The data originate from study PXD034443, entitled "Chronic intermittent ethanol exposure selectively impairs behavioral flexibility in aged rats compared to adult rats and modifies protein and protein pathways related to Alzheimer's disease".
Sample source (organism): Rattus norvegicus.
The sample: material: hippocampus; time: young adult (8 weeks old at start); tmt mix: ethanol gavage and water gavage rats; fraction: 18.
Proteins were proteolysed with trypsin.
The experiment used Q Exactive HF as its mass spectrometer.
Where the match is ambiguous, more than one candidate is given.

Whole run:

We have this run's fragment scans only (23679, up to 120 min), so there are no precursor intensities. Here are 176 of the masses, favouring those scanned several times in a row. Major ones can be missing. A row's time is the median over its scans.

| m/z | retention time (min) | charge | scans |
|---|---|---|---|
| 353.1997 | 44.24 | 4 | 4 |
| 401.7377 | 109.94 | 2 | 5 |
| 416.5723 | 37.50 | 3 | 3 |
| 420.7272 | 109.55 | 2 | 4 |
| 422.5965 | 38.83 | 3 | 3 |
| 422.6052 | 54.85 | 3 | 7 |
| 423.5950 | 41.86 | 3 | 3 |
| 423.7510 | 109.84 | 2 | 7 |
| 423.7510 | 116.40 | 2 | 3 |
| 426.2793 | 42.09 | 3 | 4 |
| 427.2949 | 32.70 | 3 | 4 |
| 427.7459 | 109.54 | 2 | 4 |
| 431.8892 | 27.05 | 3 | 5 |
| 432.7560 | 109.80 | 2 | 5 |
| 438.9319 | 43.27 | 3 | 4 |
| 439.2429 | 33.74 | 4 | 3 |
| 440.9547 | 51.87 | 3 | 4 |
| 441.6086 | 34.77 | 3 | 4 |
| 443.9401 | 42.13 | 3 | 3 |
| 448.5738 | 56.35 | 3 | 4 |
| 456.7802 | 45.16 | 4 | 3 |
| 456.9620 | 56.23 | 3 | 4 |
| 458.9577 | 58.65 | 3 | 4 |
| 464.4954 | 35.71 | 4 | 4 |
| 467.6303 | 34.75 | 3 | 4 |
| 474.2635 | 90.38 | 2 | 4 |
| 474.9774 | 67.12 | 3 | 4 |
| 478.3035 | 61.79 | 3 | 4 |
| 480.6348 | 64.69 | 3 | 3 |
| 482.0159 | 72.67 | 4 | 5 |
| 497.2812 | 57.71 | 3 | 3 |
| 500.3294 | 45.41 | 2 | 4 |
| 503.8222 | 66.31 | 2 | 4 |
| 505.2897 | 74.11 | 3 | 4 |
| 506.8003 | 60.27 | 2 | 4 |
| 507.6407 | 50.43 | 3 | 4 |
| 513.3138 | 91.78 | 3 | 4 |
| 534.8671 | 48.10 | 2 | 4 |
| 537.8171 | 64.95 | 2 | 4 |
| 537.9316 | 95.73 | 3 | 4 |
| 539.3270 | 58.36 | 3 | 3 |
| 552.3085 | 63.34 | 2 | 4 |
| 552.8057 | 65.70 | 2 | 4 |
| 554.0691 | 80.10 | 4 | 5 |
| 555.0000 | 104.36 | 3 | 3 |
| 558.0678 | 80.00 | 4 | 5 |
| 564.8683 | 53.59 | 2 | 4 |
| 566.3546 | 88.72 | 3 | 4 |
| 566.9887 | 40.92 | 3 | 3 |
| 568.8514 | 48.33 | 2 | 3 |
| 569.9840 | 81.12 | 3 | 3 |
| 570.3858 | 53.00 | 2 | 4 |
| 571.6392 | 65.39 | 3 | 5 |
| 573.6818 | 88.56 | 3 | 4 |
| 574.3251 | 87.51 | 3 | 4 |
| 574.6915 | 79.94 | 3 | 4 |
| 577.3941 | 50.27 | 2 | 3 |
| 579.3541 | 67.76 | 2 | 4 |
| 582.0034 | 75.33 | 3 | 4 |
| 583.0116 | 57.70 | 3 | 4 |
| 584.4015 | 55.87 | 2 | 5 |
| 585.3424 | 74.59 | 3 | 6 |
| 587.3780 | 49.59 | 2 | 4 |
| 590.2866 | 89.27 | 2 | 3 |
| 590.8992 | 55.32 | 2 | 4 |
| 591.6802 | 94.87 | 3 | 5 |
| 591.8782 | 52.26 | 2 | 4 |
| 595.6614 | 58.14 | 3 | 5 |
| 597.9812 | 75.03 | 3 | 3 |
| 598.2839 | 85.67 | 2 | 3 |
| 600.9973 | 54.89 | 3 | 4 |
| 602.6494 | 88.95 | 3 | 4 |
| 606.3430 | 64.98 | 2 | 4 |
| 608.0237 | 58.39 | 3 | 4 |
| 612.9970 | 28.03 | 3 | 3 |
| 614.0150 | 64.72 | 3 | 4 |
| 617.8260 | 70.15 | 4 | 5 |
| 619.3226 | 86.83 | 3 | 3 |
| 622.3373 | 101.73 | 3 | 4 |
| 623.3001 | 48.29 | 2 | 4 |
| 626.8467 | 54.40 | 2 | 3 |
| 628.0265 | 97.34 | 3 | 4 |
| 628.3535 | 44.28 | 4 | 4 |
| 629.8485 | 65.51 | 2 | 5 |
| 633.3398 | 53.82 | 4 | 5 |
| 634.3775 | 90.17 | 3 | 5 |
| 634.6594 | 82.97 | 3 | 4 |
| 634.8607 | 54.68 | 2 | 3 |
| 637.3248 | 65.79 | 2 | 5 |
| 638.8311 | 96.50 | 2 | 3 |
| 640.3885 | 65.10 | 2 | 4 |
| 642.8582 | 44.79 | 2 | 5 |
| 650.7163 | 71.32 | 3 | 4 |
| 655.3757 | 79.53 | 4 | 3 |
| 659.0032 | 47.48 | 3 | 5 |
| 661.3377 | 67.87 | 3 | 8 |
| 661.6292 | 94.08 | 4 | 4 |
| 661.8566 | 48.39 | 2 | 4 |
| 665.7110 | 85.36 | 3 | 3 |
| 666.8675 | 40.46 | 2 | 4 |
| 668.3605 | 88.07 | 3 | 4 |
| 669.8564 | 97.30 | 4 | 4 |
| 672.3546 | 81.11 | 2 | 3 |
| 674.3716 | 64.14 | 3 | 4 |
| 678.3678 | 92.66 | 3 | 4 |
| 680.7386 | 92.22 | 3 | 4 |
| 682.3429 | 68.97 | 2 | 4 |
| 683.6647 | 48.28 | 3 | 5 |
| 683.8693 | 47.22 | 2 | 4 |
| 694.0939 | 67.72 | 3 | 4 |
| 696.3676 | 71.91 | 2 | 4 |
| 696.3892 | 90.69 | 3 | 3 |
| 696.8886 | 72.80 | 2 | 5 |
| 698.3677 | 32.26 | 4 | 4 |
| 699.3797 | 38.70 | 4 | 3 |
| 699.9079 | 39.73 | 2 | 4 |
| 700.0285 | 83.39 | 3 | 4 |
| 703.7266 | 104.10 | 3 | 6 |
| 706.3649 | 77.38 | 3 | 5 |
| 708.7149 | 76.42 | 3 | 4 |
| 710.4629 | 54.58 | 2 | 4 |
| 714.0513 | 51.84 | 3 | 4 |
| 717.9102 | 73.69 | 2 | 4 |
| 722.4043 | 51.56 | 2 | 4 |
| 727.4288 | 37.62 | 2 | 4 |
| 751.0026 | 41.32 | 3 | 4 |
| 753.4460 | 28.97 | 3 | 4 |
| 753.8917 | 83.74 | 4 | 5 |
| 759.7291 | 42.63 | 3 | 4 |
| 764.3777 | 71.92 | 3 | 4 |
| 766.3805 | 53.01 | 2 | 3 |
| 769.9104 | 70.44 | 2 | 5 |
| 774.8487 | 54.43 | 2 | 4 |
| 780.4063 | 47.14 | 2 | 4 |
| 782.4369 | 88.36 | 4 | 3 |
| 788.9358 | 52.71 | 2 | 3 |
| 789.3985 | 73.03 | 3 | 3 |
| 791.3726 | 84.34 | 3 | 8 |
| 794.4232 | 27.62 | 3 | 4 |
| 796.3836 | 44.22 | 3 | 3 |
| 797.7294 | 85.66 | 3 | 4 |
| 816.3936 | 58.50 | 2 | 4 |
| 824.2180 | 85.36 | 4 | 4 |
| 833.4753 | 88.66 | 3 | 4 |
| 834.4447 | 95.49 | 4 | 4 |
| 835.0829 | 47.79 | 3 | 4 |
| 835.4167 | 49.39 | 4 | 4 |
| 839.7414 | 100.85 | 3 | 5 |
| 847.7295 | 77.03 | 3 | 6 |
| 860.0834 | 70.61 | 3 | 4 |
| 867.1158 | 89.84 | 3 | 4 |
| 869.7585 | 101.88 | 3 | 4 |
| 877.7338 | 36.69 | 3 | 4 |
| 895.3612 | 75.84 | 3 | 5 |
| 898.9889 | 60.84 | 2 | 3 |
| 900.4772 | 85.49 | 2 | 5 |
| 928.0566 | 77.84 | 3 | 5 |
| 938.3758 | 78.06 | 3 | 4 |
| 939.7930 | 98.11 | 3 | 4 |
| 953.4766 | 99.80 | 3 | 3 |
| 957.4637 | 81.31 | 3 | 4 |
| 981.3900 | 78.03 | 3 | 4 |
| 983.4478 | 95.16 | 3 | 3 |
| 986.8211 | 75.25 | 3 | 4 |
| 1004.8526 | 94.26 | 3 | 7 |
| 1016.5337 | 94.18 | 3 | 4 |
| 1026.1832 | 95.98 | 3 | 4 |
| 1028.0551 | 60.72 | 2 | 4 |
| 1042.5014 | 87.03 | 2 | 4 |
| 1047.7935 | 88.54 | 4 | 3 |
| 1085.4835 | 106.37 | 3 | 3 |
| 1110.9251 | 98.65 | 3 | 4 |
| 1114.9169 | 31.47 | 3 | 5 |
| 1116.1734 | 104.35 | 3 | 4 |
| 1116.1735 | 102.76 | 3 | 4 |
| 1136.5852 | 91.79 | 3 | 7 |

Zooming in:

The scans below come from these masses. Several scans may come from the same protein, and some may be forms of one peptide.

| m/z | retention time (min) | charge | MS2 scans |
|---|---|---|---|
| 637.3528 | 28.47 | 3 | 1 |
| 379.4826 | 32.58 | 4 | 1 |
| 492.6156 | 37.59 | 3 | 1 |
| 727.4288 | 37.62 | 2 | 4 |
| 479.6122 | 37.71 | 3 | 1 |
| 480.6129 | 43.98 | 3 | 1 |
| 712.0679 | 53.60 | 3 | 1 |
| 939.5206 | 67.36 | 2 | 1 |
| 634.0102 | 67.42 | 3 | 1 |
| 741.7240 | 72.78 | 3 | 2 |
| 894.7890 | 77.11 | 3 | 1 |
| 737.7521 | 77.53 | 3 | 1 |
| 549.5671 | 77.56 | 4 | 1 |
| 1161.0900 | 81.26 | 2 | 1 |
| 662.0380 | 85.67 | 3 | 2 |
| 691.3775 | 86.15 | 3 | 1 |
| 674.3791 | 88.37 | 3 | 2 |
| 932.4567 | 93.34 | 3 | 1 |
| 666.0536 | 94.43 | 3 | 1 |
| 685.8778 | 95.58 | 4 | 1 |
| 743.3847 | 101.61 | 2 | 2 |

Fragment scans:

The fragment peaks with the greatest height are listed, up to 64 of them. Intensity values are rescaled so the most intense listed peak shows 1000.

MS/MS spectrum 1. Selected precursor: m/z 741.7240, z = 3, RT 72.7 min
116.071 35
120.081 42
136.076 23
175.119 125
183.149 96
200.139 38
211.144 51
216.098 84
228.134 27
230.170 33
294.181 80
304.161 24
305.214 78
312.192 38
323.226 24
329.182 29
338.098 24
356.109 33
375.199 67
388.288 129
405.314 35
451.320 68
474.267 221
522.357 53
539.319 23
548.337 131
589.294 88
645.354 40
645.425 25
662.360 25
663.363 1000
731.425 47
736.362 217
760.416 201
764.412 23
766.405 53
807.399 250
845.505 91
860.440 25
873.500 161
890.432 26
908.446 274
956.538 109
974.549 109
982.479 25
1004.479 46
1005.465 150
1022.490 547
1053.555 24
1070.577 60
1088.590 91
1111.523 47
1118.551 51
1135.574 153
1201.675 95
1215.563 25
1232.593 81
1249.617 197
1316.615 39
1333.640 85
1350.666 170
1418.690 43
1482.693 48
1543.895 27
Best hit: K[TMTpro]DDPLTNLNTAFDVAER (prob. 0.99)
From: Alpha-actinin-1 (Actn1, Q9Z1P2)
Assigned peaks:
m/z 663.36: b3
m/z 1022.49: y9
m/z 908.45: y8
m/z 807.40: y7
m/z 474.27: y4
m/z 736.36: y6
m/z 760.42: b4
m/z 1249.62: y11
m/z 1350.67: y12
m/z 873.50: b5
m/z 1135.57: y10
m/z 1005.47: y9-17
m/z 548.34: b2
m/z 175.12: y1
m/z 974.55: b6
m/z 956.54: b6-18
m/z 183.15: PL-28 internal
m/z 1201.68: b8
m/z 1088.59: b7
m/z 845.51: a5
m/z 589.29: y5
m/z 1333.64: y12-17
m/z 216.10: TN internal
m/z 1232.59: y11-17
m/z 294.18: PLT-18 internal
m/z 305.21: cleaved tag
m/z 375.20: y3
m/z 1070.58: b7-18
m/z 211.14: PL internal
m/z 1118.55: y10-17
m/z 1004.48: y9-18
m/z 120.08: imm(F)
m/z 645.35: b3-18
m/z 312.19: PLT internal
m/z 200.14: NL-28 internal
m/z 405.31: a1
m/z 329.18: LTN internal
m/z 228.13: NL internal
m/z 890.43: y8-18
m/z 304.16: y2
m/z 539.32: PLTNL internal

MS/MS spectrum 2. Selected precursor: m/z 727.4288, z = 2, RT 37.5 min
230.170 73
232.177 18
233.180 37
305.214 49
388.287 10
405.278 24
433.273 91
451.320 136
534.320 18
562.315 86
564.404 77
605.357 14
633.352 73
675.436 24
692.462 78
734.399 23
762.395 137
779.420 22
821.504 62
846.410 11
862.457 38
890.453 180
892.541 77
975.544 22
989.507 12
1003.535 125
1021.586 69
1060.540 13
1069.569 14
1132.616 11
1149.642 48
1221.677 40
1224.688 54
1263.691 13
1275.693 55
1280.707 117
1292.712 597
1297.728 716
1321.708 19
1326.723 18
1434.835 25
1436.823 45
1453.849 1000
Best hit: [TMTpro]-QEAEQLK[TMTpro] (prob. 0.99)
From: Guanine nucleotide-binding protein G(I)/G(S)/G(T) subunit beta-1 (Gnb1, P54311) (or a close relative)
Assigned peaks:
m/z 1453.85: p
m/z 890.45: b5
m/z 762.40: b4
m/z 451.32: y1
m/z 1003.54: b6
m/z 433.27: b1
m/z 562.32: b2
m/z 692.46: y3
m/z 892.54: y5
m/z 564.40: y2
m/z 633.35: b3
m/z 1021.59: y6
m/z 821.50: y4
m/z 305.21: cleaved tag
m/z 862.46: a5
m/z 675.44: y3-17
m/z 405.28: a1
m/z 734.40: a4
m/z 975.54: a6
m/z 534.32: a2
m/z 605.36: a3

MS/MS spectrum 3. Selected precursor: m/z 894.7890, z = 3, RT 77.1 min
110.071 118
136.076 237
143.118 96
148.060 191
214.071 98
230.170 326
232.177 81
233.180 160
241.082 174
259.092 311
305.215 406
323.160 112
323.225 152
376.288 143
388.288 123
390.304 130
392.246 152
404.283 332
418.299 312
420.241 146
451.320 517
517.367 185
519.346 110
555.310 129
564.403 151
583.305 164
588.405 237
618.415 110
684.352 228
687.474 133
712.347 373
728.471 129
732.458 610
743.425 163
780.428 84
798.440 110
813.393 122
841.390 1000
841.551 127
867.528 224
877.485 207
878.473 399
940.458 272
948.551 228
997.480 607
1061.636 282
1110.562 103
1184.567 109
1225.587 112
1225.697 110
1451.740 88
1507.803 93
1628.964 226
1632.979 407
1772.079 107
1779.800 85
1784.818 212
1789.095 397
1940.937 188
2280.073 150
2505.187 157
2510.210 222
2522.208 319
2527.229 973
Best hit: [TMTpro]-VLAVNQENEQLMEDYEK[TMTpro], carrying a sodium ion in place of a proton (+21.982 Da) at an undetermined site (prob. 0.40)
From: Alpha-actinin-1 (Actn1, Q9Z1P2), if the peptide is right
Assigned peaks:
m/z 451.32: y1
m/z 305.22: cleaved tag
m/z 404.28: b1
m/z 588.41: b3
m/z 136.08: imm(Y)
m/z 517.37: b2
m/z 743.43: y3
m/z 376.29: a1
m/z 687.47: b4
m/z 1451.74: b10

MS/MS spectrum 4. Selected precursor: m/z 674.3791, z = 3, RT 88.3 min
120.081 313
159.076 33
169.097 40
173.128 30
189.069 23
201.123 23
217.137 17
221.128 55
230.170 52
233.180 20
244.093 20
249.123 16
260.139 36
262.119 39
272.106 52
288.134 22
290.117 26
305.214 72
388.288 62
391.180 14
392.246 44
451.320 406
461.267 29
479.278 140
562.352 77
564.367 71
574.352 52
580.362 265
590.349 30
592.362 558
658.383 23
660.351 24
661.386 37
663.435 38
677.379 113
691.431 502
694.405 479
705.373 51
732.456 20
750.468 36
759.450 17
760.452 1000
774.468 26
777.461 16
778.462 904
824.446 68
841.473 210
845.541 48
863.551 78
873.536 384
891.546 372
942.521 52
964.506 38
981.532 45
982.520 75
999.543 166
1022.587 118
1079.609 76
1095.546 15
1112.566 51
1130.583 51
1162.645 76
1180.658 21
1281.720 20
Best hit: [TMTpro]-SSLVSLMGTFNEK[TMTpro] (prob. 0.99)
From: Cytochrome P450, family 46, subfamily a, polypeptide 1 (Cyp46a1, A0ABK0LFA2)
Assigned peaks:
m/z 760.45: b5-18
m/z 778.46: b5
m/z 592.36: b3
m/z 691.43: b4
m/z 694.41: y3
m/z 451.32: y1
m/z 873.54: b6-18
m/z 891.55: b6
m/z 120.08: imm(F)
m/z 580.36: y2
m/z 841.47: y4
m/z 999.54: y6
m/z 479.28: b2
m/z 1022.59: b7
m/z 677.38: y3-17
m/z 863.55: a6
m/z 562.35: y2-18
m/z 1162.65: b9-18
m/z 1079.61: b8
m/z 982.52: y6-17
m/z 305.21: cleaved tag
m/z 564.37: a3
m/z 824.45: y4-17
m/z 221.13: TF-28 internal
m/z 942.52: y5
m/z 574.35: b3-18
m/z 272.11: MGT-18 internal
m/z 1130.58: y7
m/z 1112.57: y7-18
m/z 981.53: y6-18
m/z 392.25: b1
m/z 262.12: FN internal
m/z 663.44: a4
m/z 750.47: a5
m/z 159.08: GT internal
m/z 173.13: SL-28 internal
m/z 461.27: b2-18
m/z 290.12: MGT internal
m/z 189.07: MG internal
m/z 201.12: SL internal
m/z 1180.66: b9
m/z 244.09: NE internal
m/z 249.12: TF internal

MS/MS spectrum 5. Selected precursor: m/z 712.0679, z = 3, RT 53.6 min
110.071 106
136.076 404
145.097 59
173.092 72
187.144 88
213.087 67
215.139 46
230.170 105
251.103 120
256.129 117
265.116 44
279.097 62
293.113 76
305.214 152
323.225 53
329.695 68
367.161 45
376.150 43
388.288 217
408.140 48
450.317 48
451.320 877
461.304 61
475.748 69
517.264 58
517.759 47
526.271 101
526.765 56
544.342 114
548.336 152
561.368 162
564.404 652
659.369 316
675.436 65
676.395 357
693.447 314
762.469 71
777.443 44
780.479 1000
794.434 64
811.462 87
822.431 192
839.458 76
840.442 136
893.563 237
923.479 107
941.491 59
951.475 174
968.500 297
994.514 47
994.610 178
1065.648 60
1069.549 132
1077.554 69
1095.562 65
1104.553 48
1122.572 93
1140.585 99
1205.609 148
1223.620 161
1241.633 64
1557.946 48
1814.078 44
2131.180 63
Best hit: QK[TMTpro]DYETATLSEIK[TMTpro] (prob. 0.99)
From: Alpha-actinin-1 (Actn1, Q9Z1P2)
Assigned peaks:
m/z 780.48: y4
m/z 451.32: y1
m/z 564.40: y2
m/z 136.08: imm(Y)
m/z 676.40: b3
m/z 659.37: b3-17
m/z 693.45: y3
m/z 968.50: b5
m/z 893.56: y5
m/z 822.43: b4-17
m/z 994.61: y6
m/z 951.48: b5-17
m/z 561.37: b2
m/z 1223.62: b8-18
m/z 305.21: cleaved tag
m/z 548.34: K[TMTpro]D internal
m/z 840.44: K[TMTpro]DYE internal
m/z 1069.55: b6
m/z 251.10: DY-28 internal
m/z 544.34: b2-17
m/z 526.27: b6-18^2+
m/z 1140.59: b7
m/z 1122.57: b7-18
m/z 187.14: TL-28 internal
m/z 811.46: a4
m/z 839.46: b4
m/z 293.11: YE internal
m/z 173.09: TA internal
m/z 762.47: y4-18
m/z 475.75: b5-18^2+
m/z 329.70: b3-18^2+
m/z 675.44: y3-18
m/z 1241.63: b8
m/z 279.10: DY internal
m/z 1065.65: y7
m/z 145.10: TA-28 internal
m/z 526.77: b6-17^2+
m/z 408.14: DYE internal
m/z 215.14: TL internal
m/z 265.12: YE-28 internal

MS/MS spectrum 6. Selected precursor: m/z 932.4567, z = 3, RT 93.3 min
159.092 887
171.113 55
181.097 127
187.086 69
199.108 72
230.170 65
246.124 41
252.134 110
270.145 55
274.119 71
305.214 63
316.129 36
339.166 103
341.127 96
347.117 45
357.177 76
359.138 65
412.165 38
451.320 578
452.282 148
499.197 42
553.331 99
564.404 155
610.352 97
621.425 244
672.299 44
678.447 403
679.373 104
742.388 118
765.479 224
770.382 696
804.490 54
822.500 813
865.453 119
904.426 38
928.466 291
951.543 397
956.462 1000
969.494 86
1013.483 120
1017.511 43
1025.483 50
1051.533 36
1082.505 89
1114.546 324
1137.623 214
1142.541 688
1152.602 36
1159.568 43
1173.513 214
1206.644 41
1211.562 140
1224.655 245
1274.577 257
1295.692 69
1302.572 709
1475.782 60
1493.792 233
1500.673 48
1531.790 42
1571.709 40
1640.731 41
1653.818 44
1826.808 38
Best hit: [TMTpro]-FTGC[Carbamidomethyl]WWC[Carbamidomethyl]PTASWEGSGGLK[TMTpro] (prob. 0.99)
From: dipeptidyl-peptidase IV (Dpp9, A0A8I6GBE0)
Assigned peaks:
m/z 956.46: b5
m/z 159.09: imm(W)
m/z 822.50: y6
m/z 1302.57: b7
m/z 770.38: b4
m/z 1142.54: b6
m/z 451.32: y1
m/z 678.45: y4
m/z 951.54: y7
m/z 1114.55: a6
m/z 928.47: a5
m/z 1274.58: a7
m/z 1224.66: y9
m/z 621.43: y3
m/z 1493.79: y12
m/z 765.48: y5
m/z 1137.62: y8
m/z 564.40: y2
m/z 452.28: b1
m/z 181.10: PT-18 internal
m/z 742.39: a4
m/z 252.13: PTA-18 internal
m/z 553.33: b2
m/z 610.35: b3
m/z 341.13: C[Carbamidomethyl]PT-18 internal
m/z 357.18: PTAS internal
m/z 199.11: PT internal
m/z 274.12: SW internal
m/z 1295.69: y10
m/z 359.14: C[Carbamidomethyl]PT internal
m/z 305.21: cleaved tag
m/z 1475.78: y12-18
m/z 270.15: PTA internal
m/z 171.11: GL internal
m/z 804.49: y6-18
m/z 1500.67: b9
m/z 347.12: C[Carbamidomethyl]W internal
m/z 672.30: PTASWE internal
m/z 1653.82: y13
m/z 1640.73: b11-18
m/z 246.12: SW-28 internal
m/z 1206.64: y9-18
m/z 1571.71: b10
m/z 1826.81: b12-18
m/z 316.13: WE internal

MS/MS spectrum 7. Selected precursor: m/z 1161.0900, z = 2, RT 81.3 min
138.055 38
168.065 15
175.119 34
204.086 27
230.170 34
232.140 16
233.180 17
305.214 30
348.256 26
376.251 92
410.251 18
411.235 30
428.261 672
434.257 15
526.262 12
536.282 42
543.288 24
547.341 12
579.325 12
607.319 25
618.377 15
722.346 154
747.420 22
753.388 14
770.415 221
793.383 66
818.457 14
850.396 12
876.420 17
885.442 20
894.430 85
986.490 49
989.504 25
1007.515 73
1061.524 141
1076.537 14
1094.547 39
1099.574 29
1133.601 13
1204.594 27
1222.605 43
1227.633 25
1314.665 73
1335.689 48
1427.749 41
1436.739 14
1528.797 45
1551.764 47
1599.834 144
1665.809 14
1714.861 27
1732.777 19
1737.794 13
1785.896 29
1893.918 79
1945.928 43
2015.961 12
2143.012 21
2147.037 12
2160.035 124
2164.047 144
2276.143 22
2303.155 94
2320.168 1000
Best hit: [TMTpro]-AC[Carbamidomethyl]ADATLSQITN[Deamidated]NIDPVGR (prob. 0.99)
From: Guanine nucleotide-binding protein G(I)/G(S)/G(T) subunit beta-1 (Gnb1, P54311)
Assigned peaks:
m/z 428.26: y4
m/z 770.42: y7
m/z 722.35: b4
m/z 1599.83: y15
m/z 376.25: b1
m/z 894.43: b6
m/z 1893.92: b15
m/z 1314.67: y12
m/z 1007.52: b7
m/z 793.38: b5
m/z 986.49: y9
m/z 1335.69: b10
m/z 1551.76: b12
m/z 1528.80: y14
m/z 1222.61: b9
m/z 1945.93: y18
m/z 536.28: b2
m/z 1427.75: y13
m/z 1094.55: b8
m/z 175.12: y1
m/z 411.24: y4-17
m/z 305.21: cleaved tag
m/z 1099.57: y10
m/z 1785.90: y17
m/z 1714.86: y16
m/z 1204.59: b9-18
m/z 348.26: a1
m/z 607.32: b3
m/z 1227.63: y11
m/z 989.50: b7-18
m/z 543.29: y5
m/z 885.44: y8
m/z 410.25: y4-18
m/z 876.42: b6-18
m/z 232.14: y2
m/z 1076.54: b8-18
m/z 753.39: y7-17
m/z 1436.74: b11
m/z 1665.81: b13
m/z 526.26: y5-17
m/z 579.33: a3

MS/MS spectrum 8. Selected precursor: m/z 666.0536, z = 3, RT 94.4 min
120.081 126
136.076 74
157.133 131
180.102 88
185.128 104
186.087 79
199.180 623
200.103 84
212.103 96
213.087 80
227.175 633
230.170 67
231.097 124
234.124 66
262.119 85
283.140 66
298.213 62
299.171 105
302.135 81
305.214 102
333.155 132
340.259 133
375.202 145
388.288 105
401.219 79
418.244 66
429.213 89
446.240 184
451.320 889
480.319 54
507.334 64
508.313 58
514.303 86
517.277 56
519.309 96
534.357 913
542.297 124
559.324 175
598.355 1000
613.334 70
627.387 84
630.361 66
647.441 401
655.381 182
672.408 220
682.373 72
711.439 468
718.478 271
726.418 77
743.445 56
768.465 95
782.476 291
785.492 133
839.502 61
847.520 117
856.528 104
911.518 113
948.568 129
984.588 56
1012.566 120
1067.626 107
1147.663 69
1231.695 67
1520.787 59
Best hit: ILLANFLAQTEALM[Oxidation]K[TMTpro] (prob. 0.99)
From: Glucose-6-phosphate isomerase (Gpi, Q6P6V0)
Assigned peaks:
m/z 598.36: y2
m/z 534.36: y2-64
m/z 451.32: y1
m/z 227.18: b2
m/z 199.18: a2
m/z 711.44: y3
m/z 647.44: y3-64
m/z 782.48: y4
m/z 718.48: y4-64
m/z 672.41: b6
m/z 446.24: LANF internal
m/z 655.38: b6-17
m/z 375.20: NFL internal
m/z 340.26: b3
m/z 785.49: b7
m/z 333.16: ANF internal
m/z 157.13: LA-28 internal
m/z 948.57: y6-64
m/z 120.08: imm(F)
m/z 231.10: TE internal
m/z 1012.57: y6
m/z 847.52: y5-64
m/z 911.52: y5
m/z 1067.63: b10-18
m/z 299.17: LAN internal
m/z 185.13: LA internal
m/z 856.53: b8
m/z 305.21: cleaved tag
m/z 768.47: b7-17
m/z 262.12: NF internal
m/z 200.10: AQ internal
m/z 302.14: TEA internal
m/z 213.09: TE-18 internal
m/z 186.09: AN internal
m/z 1147.66: y8-64
m/z 234.12: NF-28 internal
m/z 507.33: b5-18
m/z 298.21: LLA internal
m/z 839.50: b8-17
m/z 508.31: b5-17
m/z 984.59: b9

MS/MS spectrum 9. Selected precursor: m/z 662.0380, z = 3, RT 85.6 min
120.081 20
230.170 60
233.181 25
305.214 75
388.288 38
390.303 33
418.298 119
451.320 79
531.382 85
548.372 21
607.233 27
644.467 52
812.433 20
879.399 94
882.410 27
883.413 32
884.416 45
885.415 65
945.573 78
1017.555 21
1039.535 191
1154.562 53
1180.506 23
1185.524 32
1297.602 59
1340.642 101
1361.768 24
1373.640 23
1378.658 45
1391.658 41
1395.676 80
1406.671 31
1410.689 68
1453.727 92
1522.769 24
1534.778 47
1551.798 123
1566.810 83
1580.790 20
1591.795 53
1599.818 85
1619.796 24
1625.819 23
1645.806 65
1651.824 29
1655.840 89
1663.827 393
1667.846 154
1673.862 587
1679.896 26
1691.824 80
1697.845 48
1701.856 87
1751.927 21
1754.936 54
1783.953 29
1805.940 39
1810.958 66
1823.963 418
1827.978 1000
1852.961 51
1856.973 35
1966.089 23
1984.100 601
Best hit: [TMTpro]-LIIWDSYTTNK[TMTpro] plus a sodium ion in place of a proton (+21.982 Da), site not determined (prob. 0.40)
From: Guanine nucleotide-binding protein G(I)/G(S)/G(T) subunit beta-1 (Gnb1, P54311) (or a close relative), if the peptide is right
Assigned peaks:
m/z 1984.10: p
m/z 418.30: b1
m/z 1340.64: y8
m/z 1453.73: y9
m/z 531.38: b2
m/z 1566.81: y10
m/z 451.32: y1
m/z 305.21: cleaved tag
m/z 1154.56: y7
m/z 644.47: b3
m/z 390.30: a1
m/z 1017.56: y6

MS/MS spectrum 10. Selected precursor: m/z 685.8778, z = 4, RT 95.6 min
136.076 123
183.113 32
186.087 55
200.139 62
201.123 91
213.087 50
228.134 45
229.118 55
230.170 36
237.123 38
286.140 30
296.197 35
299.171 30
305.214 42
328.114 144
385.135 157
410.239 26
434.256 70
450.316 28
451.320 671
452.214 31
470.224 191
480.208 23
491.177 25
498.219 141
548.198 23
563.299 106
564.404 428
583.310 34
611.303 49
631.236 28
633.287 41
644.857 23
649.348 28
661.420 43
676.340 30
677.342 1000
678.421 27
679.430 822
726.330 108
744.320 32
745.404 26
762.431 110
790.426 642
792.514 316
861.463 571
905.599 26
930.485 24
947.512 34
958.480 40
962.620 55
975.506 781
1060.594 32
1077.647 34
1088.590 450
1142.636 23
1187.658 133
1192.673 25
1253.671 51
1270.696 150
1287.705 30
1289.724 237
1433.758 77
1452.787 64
Best hit: [TMTpro]-EENIANIVTYPDDGLIDLK[TMTpro] (prob. 0.99)
From: Sodium/potassium-transporting ATPase subunit beta-3 (Atp1b3, Q63377)
Assigned peaks:
m/z 677.34: b3
m/z 679.43: y3
m/z 975.51: b6
m/z 451.32: y1
m/z 790.43: b4
m/z 861.46: b5
m/z 1088.59: b7
m/z 564.40: y2
m/z 792.51: y4
m/z 1289.72: y9
m/z 385.14: PDDG internal
m/z 1270.70: b9-18
m/z 328.11: PDD internal
m/z 498.22: PDDGL internal
m/z 1187.66: b8
m/z 136.08: imm(Y)
m/z 762.43: a4
m/z 563.30: b2
m/z 201.12: VT internal
m/z 1433.76: b10-18
m/z 434.26: b1
m/z 1452.79: y10
m/z 200.14: NI-28 internal
m/z 962.62: y6
m/z 186.09: AN internal
m/z 229.12: ID internal
m/z 213.09: PD internal
m/z 611.30: PDDGLI internal
m/z 228.13: NI internal
m/z 661.42: y3-18
m/z 305.21: cleaved tag
m/z 958.48: b6-17
m/z 1077.65: y7
m/z 947.51: a6
m/z 1060.59: a7
m/z 183.11: VT-18 internal
m/z 299.17: NIA internal
m/z 286.14: DGL internal
m/z 649.35: a3
m/z 905.60: y5
m/z 491.18: YPDD internal
m/z 1192.67: y8

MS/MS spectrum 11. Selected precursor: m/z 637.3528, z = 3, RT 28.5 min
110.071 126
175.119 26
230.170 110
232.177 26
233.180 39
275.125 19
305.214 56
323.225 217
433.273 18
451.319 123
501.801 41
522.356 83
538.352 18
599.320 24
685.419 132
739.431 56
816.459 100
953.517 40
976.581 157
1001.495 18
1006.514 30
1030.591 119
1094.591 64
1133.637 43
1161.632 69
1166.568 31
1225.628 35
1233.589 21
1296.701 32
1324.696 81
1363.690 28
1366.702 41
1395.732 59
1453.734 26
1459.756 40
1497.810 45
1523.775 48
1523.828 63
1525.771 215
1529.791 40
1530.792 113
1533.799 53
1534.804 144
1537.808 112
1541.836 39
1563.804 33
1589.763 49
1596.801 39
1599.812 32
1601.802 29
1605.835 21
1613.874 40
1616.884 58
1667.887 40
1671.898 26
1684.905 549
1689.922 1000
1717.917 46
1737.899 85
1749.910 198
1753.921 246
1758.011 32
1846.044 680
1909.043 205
Best hit: [TMTpro]-AGEEIHFHFSK[TMTpro] (prob. 0.35)
From: RPGR interacting protein 1 (Rpgrip1, A0ABK0LJ71), if the peptide is right
Assigned peaks:
m/z 1534.80: y10
m/z 685.42: y3
m/z 110.07: imm(H)
m/z 451.32: y1
m/z 305.21: cleaved tag
m/z 1225.63: b8
m/z 433.27: b2
m/z 538.35: y2

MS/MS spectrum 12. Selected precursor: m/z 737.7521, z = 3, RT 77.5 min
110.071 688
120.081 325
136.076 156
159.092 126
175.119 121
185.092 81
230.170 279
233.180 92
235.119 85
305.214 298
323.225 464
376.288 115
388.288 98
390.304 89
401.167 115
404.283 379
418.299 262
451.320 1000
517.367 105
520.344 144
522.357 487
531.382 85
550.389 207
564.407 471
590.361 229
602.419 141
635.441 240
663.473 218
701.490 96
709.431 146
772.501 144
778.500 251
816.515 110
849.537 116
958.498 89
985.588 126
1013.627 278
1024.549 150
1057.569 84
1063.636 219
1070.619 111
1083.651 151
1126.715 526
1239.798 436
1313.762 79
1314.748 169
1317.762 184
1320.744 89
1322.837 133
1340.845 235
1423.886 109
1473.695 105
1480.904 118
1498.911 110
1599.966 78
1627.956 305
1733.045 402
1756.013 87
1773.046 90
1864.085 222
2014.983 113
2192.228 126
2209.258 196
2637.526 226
Best hit: not identified

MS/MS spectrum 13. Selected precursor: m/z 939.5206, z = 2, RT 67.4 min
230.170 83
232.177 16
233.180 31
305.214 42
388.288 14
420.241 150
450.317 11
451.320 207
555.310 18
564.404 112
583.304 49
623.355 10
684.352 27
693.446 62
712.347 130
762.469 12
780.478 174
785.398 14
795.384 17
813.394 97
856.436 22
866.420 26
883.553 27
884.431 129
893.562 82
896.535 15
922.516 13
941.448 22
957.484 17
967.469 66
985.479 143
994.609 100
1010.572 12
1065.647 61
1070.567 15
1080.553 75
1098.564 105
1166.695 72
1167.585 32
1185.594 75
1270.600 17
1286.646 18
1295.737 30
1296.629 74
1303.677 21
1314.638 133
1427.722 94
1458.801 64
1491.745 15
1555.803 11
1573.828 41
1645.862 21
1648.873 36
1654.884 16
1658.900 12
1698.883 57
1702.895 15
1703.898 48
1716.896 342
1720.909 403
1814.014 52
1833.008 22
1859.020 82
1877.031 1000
Relative to scan 5, the neutral mass is about 256.16 Da lighter. Shared peaks include that scan's y1, y2, y3, y4, y5, y6 and y7. Shifted by that mass: that scan's b3 to 420.24 (b1 here), b4 to 583.30 (b2 here), b5 to 712.35 (b3 here), b6 to 813.39 (b4 here), b7 to 884.43 (b5 here).
Best hit: [TMTpro]-DYETATLSEIK[TMTpro] (prob. 0.99)
From: Alpha-actinin-1 (Actn1, Q9Z1P2)
Assigned peaks:
m/z 451.32: y1
m/z 780.48: y4
m/z 420.24: b1
m/z 985.48: b6
m/z 1314.64: b9
m/z 712.35: b3
m/z 884.43: b5
m/z 564.40: y2
m/z 1098.56: b7
m/z 994.61: y6
m/z 813.39: b4
m/z 1427.72: b10
m/z 893.56: y5
m/z 1185.59: b8
m/z 1080.55: b7-18
m/z 1296.63: b9-18
m/z 1166.70: y8
m/z 967.47: b6-18
m/z 1458.80: y10
m/z 693.45: y3
m/z 1065.65: y7
m/z 583.30: b2
m/z 305.21: cleaved tag
m/z 1167.59: b8-18
m/z 1295.74: y9
m/z 684.35: a3
m/z 866.42: b5-18
m/z 856.44: a5
m/z 1286.65: a9
m/z 555.31: a2
m/z 795.38: b4-18
m/z 957.48: a6
m/z 1070.57: a7
m/z 785.40: a4
m/z 762.47: y4-18

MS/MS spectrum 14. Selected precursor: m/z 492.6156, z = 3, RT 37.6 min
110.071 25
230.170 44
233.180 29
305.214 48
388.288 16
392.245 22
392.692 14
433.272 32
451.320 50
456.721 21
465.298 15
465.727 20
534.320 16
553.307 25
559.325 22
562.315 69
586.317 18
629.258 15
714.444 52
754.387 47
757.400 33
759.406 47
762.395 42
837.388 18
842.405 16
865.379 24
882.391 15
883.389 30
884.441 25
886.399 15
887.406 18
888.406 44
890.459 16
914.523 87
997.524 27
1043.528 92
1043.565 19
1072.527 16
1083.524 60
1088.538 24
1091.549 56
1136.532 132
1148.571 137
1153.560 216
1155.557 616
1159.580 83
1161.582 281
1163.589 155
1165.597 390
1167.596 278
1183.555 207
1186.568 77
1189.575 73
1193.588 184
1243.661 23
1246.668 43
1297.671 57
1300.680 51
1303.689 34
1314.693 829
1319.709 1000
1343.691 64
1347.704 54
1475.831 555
Best hit: no reliable match

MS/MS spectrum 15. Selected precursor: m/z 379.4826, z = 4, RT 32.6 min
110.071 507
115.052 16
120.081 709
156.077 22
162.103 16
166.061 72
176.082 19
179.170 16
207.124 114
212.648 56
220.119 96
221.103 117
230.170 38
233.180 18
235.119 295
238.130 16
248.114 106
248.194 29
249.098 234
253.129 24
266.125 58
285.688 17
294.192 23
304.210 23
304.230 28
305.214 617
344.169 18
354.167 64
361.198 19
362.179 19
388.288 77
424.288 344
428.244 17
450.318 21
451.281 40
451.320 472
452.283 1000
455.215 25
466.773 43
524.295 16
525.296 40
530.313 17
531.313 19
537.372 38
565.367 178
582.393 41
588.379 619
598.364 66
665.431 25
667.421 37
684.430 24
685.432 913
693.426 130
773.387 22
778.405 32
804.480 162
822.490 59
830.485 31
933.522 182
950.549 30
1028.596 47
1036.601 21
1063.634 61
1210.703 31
Best hit: [TMTpro]-FLQHPHK[TMTpro] (prob. 0.99)
From: Adhesion G-protein coupled receptor G1 (Adgrg1, Q8K3V3)
Assigned peaks:
m/z 452.28: b1
m/z 685.43: y3
m/z 120.08: imm(F)
m/z 588.38: y2
m/z 305.21: cleaved tag
m/z 110.07: imm(H)
m/z 451.32: y1
m/z 424.29: a1
m/z 235.12: HP internal
m/z 933.52: y5-17
m/z 565.37: b2
m/z 804.48: y4-18
m/z 693.43: b3
m/z 207.12: HP-28 internal
m/z 1063.63: y6
m/z 822.49: y4
m/z 266.13: QH internal
m/z 537.37: a2
m/z 667.42: y3-18
m/z 830.49: b4
m/z 950.55: y5
m/z 665.43: a3
m/z 238.13: QH-28 internal

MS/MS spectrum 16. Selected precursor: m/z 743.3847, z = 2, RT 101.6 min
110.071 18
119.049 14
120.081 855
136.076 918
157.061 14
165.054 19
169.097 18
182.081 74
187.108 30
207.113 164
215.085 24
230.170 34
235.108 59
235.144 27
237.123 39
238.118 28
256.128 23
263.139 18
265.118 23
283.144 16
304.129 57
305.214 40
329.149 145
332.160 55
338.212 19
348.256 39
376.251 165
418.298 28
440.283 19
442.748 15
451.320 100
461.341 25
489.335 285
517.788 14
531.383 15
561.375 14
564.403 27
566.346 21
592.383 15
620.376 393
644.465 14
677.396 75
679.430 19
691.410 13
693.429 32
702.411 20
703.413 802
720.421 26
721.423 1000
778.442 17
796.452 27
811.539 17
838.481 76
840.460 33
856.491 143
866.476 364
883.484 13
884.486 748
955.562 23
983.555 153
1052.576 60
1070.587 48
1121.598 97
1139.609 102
Best hit: [TMTpro]-AIMTYVSSFY (prob. 0.99)
From: Alpha-actinin-1 (Actn1, Q9Z1P2) (or a close relative)
Assigned peaks:
m/z 721.42: b4
m/z 136.08: imm(Y)
m/z 120.08: imm(F)
m/z 703.41: b4-18
m/z 884.49: b5
m/z 620.38: b3
m/z 866.48: b5-18
m/z 489.34: b2
m/z 376.25: b1
m/z 207.11: SF-28 internal
m/z 983.56: b6
m/z 329.15: y2
m/z 856.49: a5
m/z 1139.61: b8-18
m/z 182.08: y1
m/z 1052.58: b7-18
m/z 235.11: SF internal
m/z 1070.59: b7
m/z 305.21: cleaved tag
m/z 348.26: a1
m/z 237.12: TY-28 internal
m/z 693.43: a4
m/z 187.11: VS internal
m/z 235.14: YV-28 internal
m/z 461.34: a2
m/z 265.12: TY internal
m/z 955.56: a6
m/z 169.10: VS-18 internal
m/z 263.14: YV internal
m/z 592.38: a3

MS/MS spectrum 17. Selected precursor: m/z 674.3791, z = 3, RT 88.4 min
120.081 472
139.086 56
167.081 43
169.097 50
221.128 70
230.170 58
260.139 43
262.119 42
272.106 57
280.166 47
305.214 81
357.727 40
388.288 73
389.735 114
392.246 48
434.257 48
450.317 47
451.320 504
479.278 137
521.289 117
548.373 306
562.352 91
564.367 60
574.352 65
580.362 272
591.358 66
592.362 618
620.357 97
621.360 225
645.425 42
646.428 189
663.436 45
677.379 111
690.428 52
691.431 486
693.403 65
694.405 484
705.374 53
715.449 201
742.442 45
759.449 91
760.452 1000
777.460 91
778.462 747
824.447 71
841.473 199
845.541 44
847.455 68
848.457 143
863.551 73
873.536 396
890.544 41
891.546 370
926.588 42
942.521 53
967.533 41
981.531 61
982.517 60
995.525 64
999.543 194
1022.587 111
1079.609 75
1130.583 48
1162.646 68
The same precursor as scan 4 and at about the same time. The peaks in common include that scan's b8, y1, y2, y3, y4, y5, y6 and y7.
Best hit: [TMTpro]-SSLVSLMGTFNEK[TMTpro] (prob. 0.99)
From: Cytochrome P450, family 46, subfamily a, polypeptide 1 (Cyp46a1, A0ABK0LFA2)
Assigned peaks:
m/z 760.45: b5-18
m/z 778.46: b5
m/z 592.36: b3
m/z 451.32: y1
m/z 691.43: b4
m/z 694.41: y3
m/z 120.08: imm(F)
m/z 873.54: b6-18
m/z 891.55: b6
m/z 580.36: y2
m/z 841.47: y4
m/z 999.54: y6
m/z 479.28: b2
m/z 1022.59: b7
m/z 677.38: y3-17
m/z 562.35: y2-18
m/z 305.21: cleaved tag
m/z 1079.61: b8
m/z 863.55: a6
m/z 824.45: y4-17
m/z 1162.65: b9-18
m/z 574.35: b3-18
m/z 981.53: y6-18
m/z 564.37: a3
m/z 982.52: y6-17
m/z 942.52: y5
m/z 1130.58: y7
m/z 392.25: b1
m/z 663.44: a4
m/z 262.12: FN internal

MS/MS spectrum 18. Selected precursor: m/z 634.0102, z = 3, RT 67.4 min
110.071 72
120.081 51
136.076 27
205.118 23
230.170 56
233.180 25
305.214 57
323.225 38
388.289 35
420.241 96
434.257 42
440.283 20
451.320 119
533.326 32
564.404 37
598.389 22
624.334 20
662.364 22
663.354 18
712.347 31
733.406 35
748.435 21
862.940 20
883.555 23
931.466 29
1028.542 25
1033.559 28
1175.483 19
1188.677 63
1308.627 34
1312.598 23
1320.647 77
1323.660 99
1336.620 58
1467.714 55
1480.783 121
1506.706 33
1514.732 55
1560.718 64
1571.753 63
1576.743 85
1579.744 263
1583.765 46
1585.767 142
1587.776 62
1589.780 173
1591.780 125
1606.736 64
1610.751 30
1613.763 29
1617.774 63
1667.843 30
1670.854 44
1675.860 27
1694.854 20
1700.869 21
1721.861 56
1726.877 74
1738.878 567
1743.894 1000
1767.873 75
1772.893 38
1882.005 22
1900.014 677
Best hit: no peptide assigned

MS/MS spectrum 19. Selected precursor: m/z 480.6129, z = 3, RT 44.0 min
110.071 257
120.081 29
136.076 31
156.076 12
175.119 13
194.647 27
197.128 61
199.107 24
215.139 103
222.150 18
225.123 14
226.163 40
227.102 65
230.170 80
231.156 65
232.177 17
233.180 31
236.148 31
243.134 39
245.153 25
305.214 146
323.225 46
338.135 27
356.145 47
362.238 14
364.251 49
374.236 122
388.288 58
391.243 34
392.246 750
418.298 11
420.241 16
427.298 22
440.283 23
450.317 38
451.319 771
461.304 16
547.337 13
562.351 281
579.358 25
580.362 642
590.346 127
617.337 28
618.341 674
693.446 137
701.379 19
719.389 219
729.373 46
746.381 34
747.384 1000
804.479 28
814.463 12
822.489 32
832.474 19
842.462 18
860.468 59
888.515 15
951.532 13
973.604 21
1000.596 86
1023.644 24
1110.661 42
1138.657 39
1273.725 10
Best hit: [TMTpro]-SPEELEK[TMTpro] (prob. 0.65) / [TMTpro]-SPEEIEK[TMTpro] (prob. 0.35)
Mass alone cannot separate the I and L versions.
From: Glucose-6-phosphate isomerase (Gpi, Q6P6V0) (or a close relative)
Assigned peaks (top candidate):
m/z 747.38: b4
m/z 451.32: y1
m/z 392.25: b1
m/z 618.34: b3
m/z 580.36: y2
m/z 562.35: y2-18
m/z 719.39: a4
m/z 305.21: cleaved tag
m/z 693.45: y3
m/z 590.35: a3
m/z 215.14: EL-28 internal
m/z 227.10: PE internal
m/z 860.47: b5
m/z 364.25: a1
m/z 356.15: PEE internal
m/z 729.37: b4-18
m/z 226.16: y1^2+
m/z 243.13: EL internal
m/z 822.49: y4
m/z 804.48: y4-18
m/z 338.14: PEE-18 internal
m/z 199.11: PE-28 internal
m/z 832.47: a5
m/z 842.46: b5-18
m/z 461.30: a2
m/z 225.12: EL-18 internal
m/z 951.53: y5

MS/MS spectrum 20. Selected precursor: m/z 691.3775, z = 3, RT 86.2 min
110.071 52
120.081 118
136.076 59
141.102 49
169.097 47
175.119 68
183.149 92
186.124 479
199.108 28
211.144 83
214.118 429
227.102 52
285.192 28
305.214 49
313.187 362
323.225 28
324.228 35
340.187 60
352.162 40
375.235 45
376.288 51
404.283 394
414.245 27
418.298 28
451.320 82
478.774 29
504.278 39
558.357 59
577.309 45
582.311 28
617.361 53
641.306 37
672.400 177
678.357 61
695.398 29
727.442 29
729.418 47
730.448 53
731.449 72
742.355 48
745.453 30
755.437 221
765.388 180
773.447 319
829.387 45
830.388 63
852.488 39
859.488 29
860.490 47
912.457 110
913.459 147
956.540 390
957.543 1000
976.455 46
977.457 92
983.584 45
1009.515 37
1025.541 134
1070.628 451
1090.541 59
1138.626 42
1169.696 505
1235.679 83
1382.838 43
Best hit: [TMTpro]-VPGNTPLLFSTYVM[Oxidation]GR (prob. 0.99)
From: Cytochrome P450, family 46, subfamily a, polypeptide 1 (Cyp46a1, A0ABK0LFA2)
Assigned peaks:
m/z 404.28: b1
m/z 773.45: b5
m/z 755.44: b5-18
m/z 765.39: y7-64
m/z 672.40: b4
m/z 1025.54: y9-64
m/z 120.08: imm(F)
m/z 912.46: y8-64
m/z 1235.68: y11-64
m/z 175.12: y1
m/z 678.36: y6-64
m/z 136.08: imm(Y)
m/z 558.36: b3
m/z 376.29: a1
m/z 305.21: cleaved tag
m/z 742.36: y6
m/z 976.46: y8
m/z 983.58: b7
m/z 577.31: y5-64
m/z 829.39: y7
m/z 1138.63: y10-64
m/z 852.49: b6-18
m/z 641.31: y5
m/z 324.23: PLL internal
m/z 745.45: a5
m/z 414.25: y4-64

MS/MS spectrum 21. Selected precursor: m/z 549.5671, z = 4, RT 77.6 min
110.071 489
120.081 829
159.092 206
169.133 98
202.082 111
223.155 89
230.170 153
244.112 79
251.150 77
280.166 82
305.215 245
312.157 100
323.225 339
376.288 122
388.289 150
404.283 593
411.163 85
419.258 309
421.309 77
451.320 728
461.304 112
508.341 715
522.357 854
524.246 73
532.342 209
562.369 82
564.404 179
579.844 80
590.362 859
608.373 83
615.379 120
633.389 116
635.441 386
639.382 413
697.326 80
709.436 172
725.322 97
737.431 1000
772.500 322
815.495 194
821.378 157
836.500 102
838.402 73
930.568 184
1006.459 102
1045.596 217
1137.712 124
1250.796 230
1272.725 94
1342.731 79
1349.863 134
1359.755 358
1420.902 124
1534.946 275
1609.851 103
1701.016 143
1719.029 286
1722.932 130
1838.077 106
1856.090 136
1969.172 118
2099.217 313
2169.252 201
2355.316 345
Best hit: [TMTpro]-VWFVSNIDGTHIAK[TMTpro] (prob. 0.99)
From: Glucose-6-phosphate isomerase (Gpi, Q6P6V0)
Assigned peaks:
m/z 737.43: b3
m/z 590.36: b2
m/z 522.36: y2
m/z 120.08: imm(F)
m/z 451.32: y1
m/z 404.28: b1
m/z 110.07: imm(H)
m/z 635.44: y3
m/z 1359.76: y10
m/z 772.50: y4
m/z 305.22: cleaved tag
m/z 1045.60: y7
m/z 159.09: imm(W)
m/z 930.57: y6
m/z 709.44: a3
m/z 376.29: a1
m/z 202.08: SN internal
m/z 836.50: b4
m/z 1272.73: y9
m/z 223.16: HI-28 internal
m/z 411.16: DGTH internal
m/z 562.37: a2
m/z 579.84: y8^2+
m/z 1342.73: y10-17
m/z 251.15: HI internal

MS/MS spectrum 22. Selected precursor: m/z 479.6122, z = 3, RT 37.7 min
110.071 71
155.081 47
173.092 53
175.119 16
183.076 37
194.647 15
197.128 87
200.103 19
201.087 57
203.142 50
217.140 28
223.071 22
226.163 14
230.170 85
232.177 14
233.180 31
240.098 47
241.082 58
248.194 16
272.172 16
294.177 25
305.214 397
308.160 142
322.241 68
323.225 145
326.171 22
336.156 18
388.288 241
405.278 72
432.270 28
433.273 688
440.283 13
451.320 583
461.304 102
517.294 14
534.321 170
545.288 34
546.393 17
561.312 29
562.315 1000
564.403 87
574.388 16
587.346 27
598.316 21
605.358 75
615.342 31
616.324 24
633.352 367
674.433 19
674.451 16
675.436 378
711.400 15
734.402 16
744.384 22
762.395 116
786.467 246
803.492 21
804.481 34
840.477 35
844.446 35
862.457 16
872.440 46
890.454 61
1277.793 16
Compared with scan 2, the neutral mass is about 17.03 Da lighter. Recurring here: scan 2's b1, b2, b3, b4, y1 and y2. Moved by the same mass: that scan's y3 to 675.44, y4 to 804.48.
Best hit: [TMTpro]-QEAEQ[Ammonia-loss]LK[TMTpro] (prob. 0.75)
From: Guanine nucleotide-binding protein G(I)/G(S)/G(T) subunit beta-1 (Gnb1, P54311) (or a close relative), if the peptide is right
Assigned peaks:
m/z 562.32: b2
m/z 433.27: b1
m/z 451.32: y1
m/z 305.21: cleaved tag
m/z 675.44: y3
m/z 633.35: b3
m/z 786.47: y4-18
m/z 534.32: a2
m/z 762.40: b4
m/z 564.40: y2
m/z 605.36: a3
m/z 405.28: a1
m/z 241.08: EQ[Ammonia-loss] internal
m/z 201.09: EA internal
m/z 173.09: EA-28 internal
m/z 183.08: EA-18 internal
m/z 804.48: y4
m/z 545.29: b2-17
m/z 615.34: b3-18
m/z 616.32: b3-17
m/z 223.07: EQ[Ammonia-loss]-18 internal
m/z 744.38: b4-18
m/z 546.39: y2-18
m/z 734.40: a4
m/z 226.16: y1^2+

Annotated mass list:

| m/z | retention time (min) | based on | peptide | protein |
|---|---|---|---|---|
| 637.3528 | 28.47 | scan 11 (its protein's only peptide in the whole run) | [TMTpro]-AGEEIHFHFSK[TMTpro] (only a guess) | Rpgrip1, if the peptide is right (rests on one peptide) |
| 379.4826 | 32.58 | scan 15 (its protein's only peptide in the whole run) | [TMTpro]-FLQHPHK[TMTpro] | Adgrg1 (rests on one peptide) |
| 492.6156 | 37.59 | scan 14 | not assigned | - |
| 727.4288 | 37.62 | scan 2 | [TMTpro]-QEAEQLK[TMTpro] | Gnb1 (or a close relative) |
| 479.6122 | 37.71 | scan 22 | [TMTpro]-QEAEQ[Ammonia-loss]LK[TMTpro] (uncertain) | Gnb1 (or a close relative), if the peptide is right |
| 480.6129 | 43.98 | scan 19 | [TMTpro]-SPEELEK[TMTpro] (I or L uncertain) | Gpi (or a close relative) |
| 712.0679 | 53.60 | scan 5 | QK[TMTpro]DYETATLSEIK[TMTpro] | Actn1 |
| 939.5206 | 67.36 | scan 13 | [TMTpro]-DYETATLSEIK[TMTpro] | Actn1 |
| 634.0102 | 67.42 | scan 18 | not assigned | - |
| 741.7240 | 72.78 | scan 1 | K[TMTpro]DDPLTNLNTAFDVAER | Actn1 |
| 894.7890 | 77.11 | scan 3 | [TMTpro]-VLAVNQENEQLMEDYEK[TMTpro] plus a sodium ion in place of a proton (+21.982 Da), site not determined (only a guess) | Actn1, if the peptide is right |
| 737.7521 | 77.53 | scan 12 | not assigned | - |
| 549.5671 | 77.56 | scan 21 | [TMTpro]-VWFVSNIDGTHIAK[TMTpro] | Gpi |
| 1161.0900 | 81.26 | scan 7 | [TMTpro]-AC[Carbamidomethyl]ADATLSQITN[Deamidated]NIDPVGR | Gnb1 |
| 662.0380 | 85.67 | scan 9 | [TMTpro]-LIIWDSYTTNK[TMTpro] with a sodium ion in place of a proton (+21.982 Da); the site is not settled (only a guess) | Gnb1 (or a close relative), if the peptide is right |
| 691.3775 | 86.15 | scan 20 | [TMTpro]-VPGNTPLLFSTYVM[Oxidation]GR | Cyp46a1 |
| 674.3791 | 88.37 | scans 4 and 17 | [TMTpro]-SSLVSLMGTFNEK[TMTpro] | Cyp46a1 |
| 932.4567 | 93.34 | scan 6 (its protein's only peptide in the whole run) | [TMTpro]-FTGC[Carbamidomethyl]WWC[Carbamidomethyl]PTASWEGSGGLK[TMTpro] | Dpp9 (rests on one peptide) |
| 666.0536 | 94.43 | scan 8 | ILLANFLAQTEALM[Oxidation]K[TMTpro] | Gpi |
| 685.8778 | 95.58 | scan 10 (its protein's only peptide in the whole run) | [TMTpro]-EENIANIVTYPDDGLIDLK[TMTpro] | Atp1b3 (rests on one peptide) |
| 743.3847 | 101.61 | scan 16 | [TMTpro]-AIMTYVSSFY | Actn1 (or a close relative) |

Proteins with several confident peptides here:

- Scans 1, 5, 13 and 16: 4 peptides of Alpha-actinin-1 (Actn1, Q9Z1P2). These scans cover residues 198-214, 237-246 and 419-431 of its 892 residues. 1 of the peptides could also come from a close relative. Scan 3 may belong here too.
- Scans 2 and 7: 2 peptides of Guanine nucleotide-binding protein G(I)/G(S)/G(T) subunit beta-1 (Gnb1, P54311). These scans cover residues 9-15 and 24-42 of its 340 residues. 1 of the peptides could also come from a close relative. Scans 9 and 22 may belong here too.
- Scans 4, 17 and 20: 2 peptides of Cytochrome P450, family 46, subfamily a, polypeptide 1 (Cyp46a1, A0ABK0LFA2). These scans cover residues 148-160 and 385-400 of its 507 residues.
- Scans 8, 19 and 21: 3 peptides of Glucose-6-phosphate isomerase (Gpi, Q6P6V0). These scans cover residues 181-194, 424-438 and 455-461 of its 558 residues. 1 of the peptides could also come from a close relative.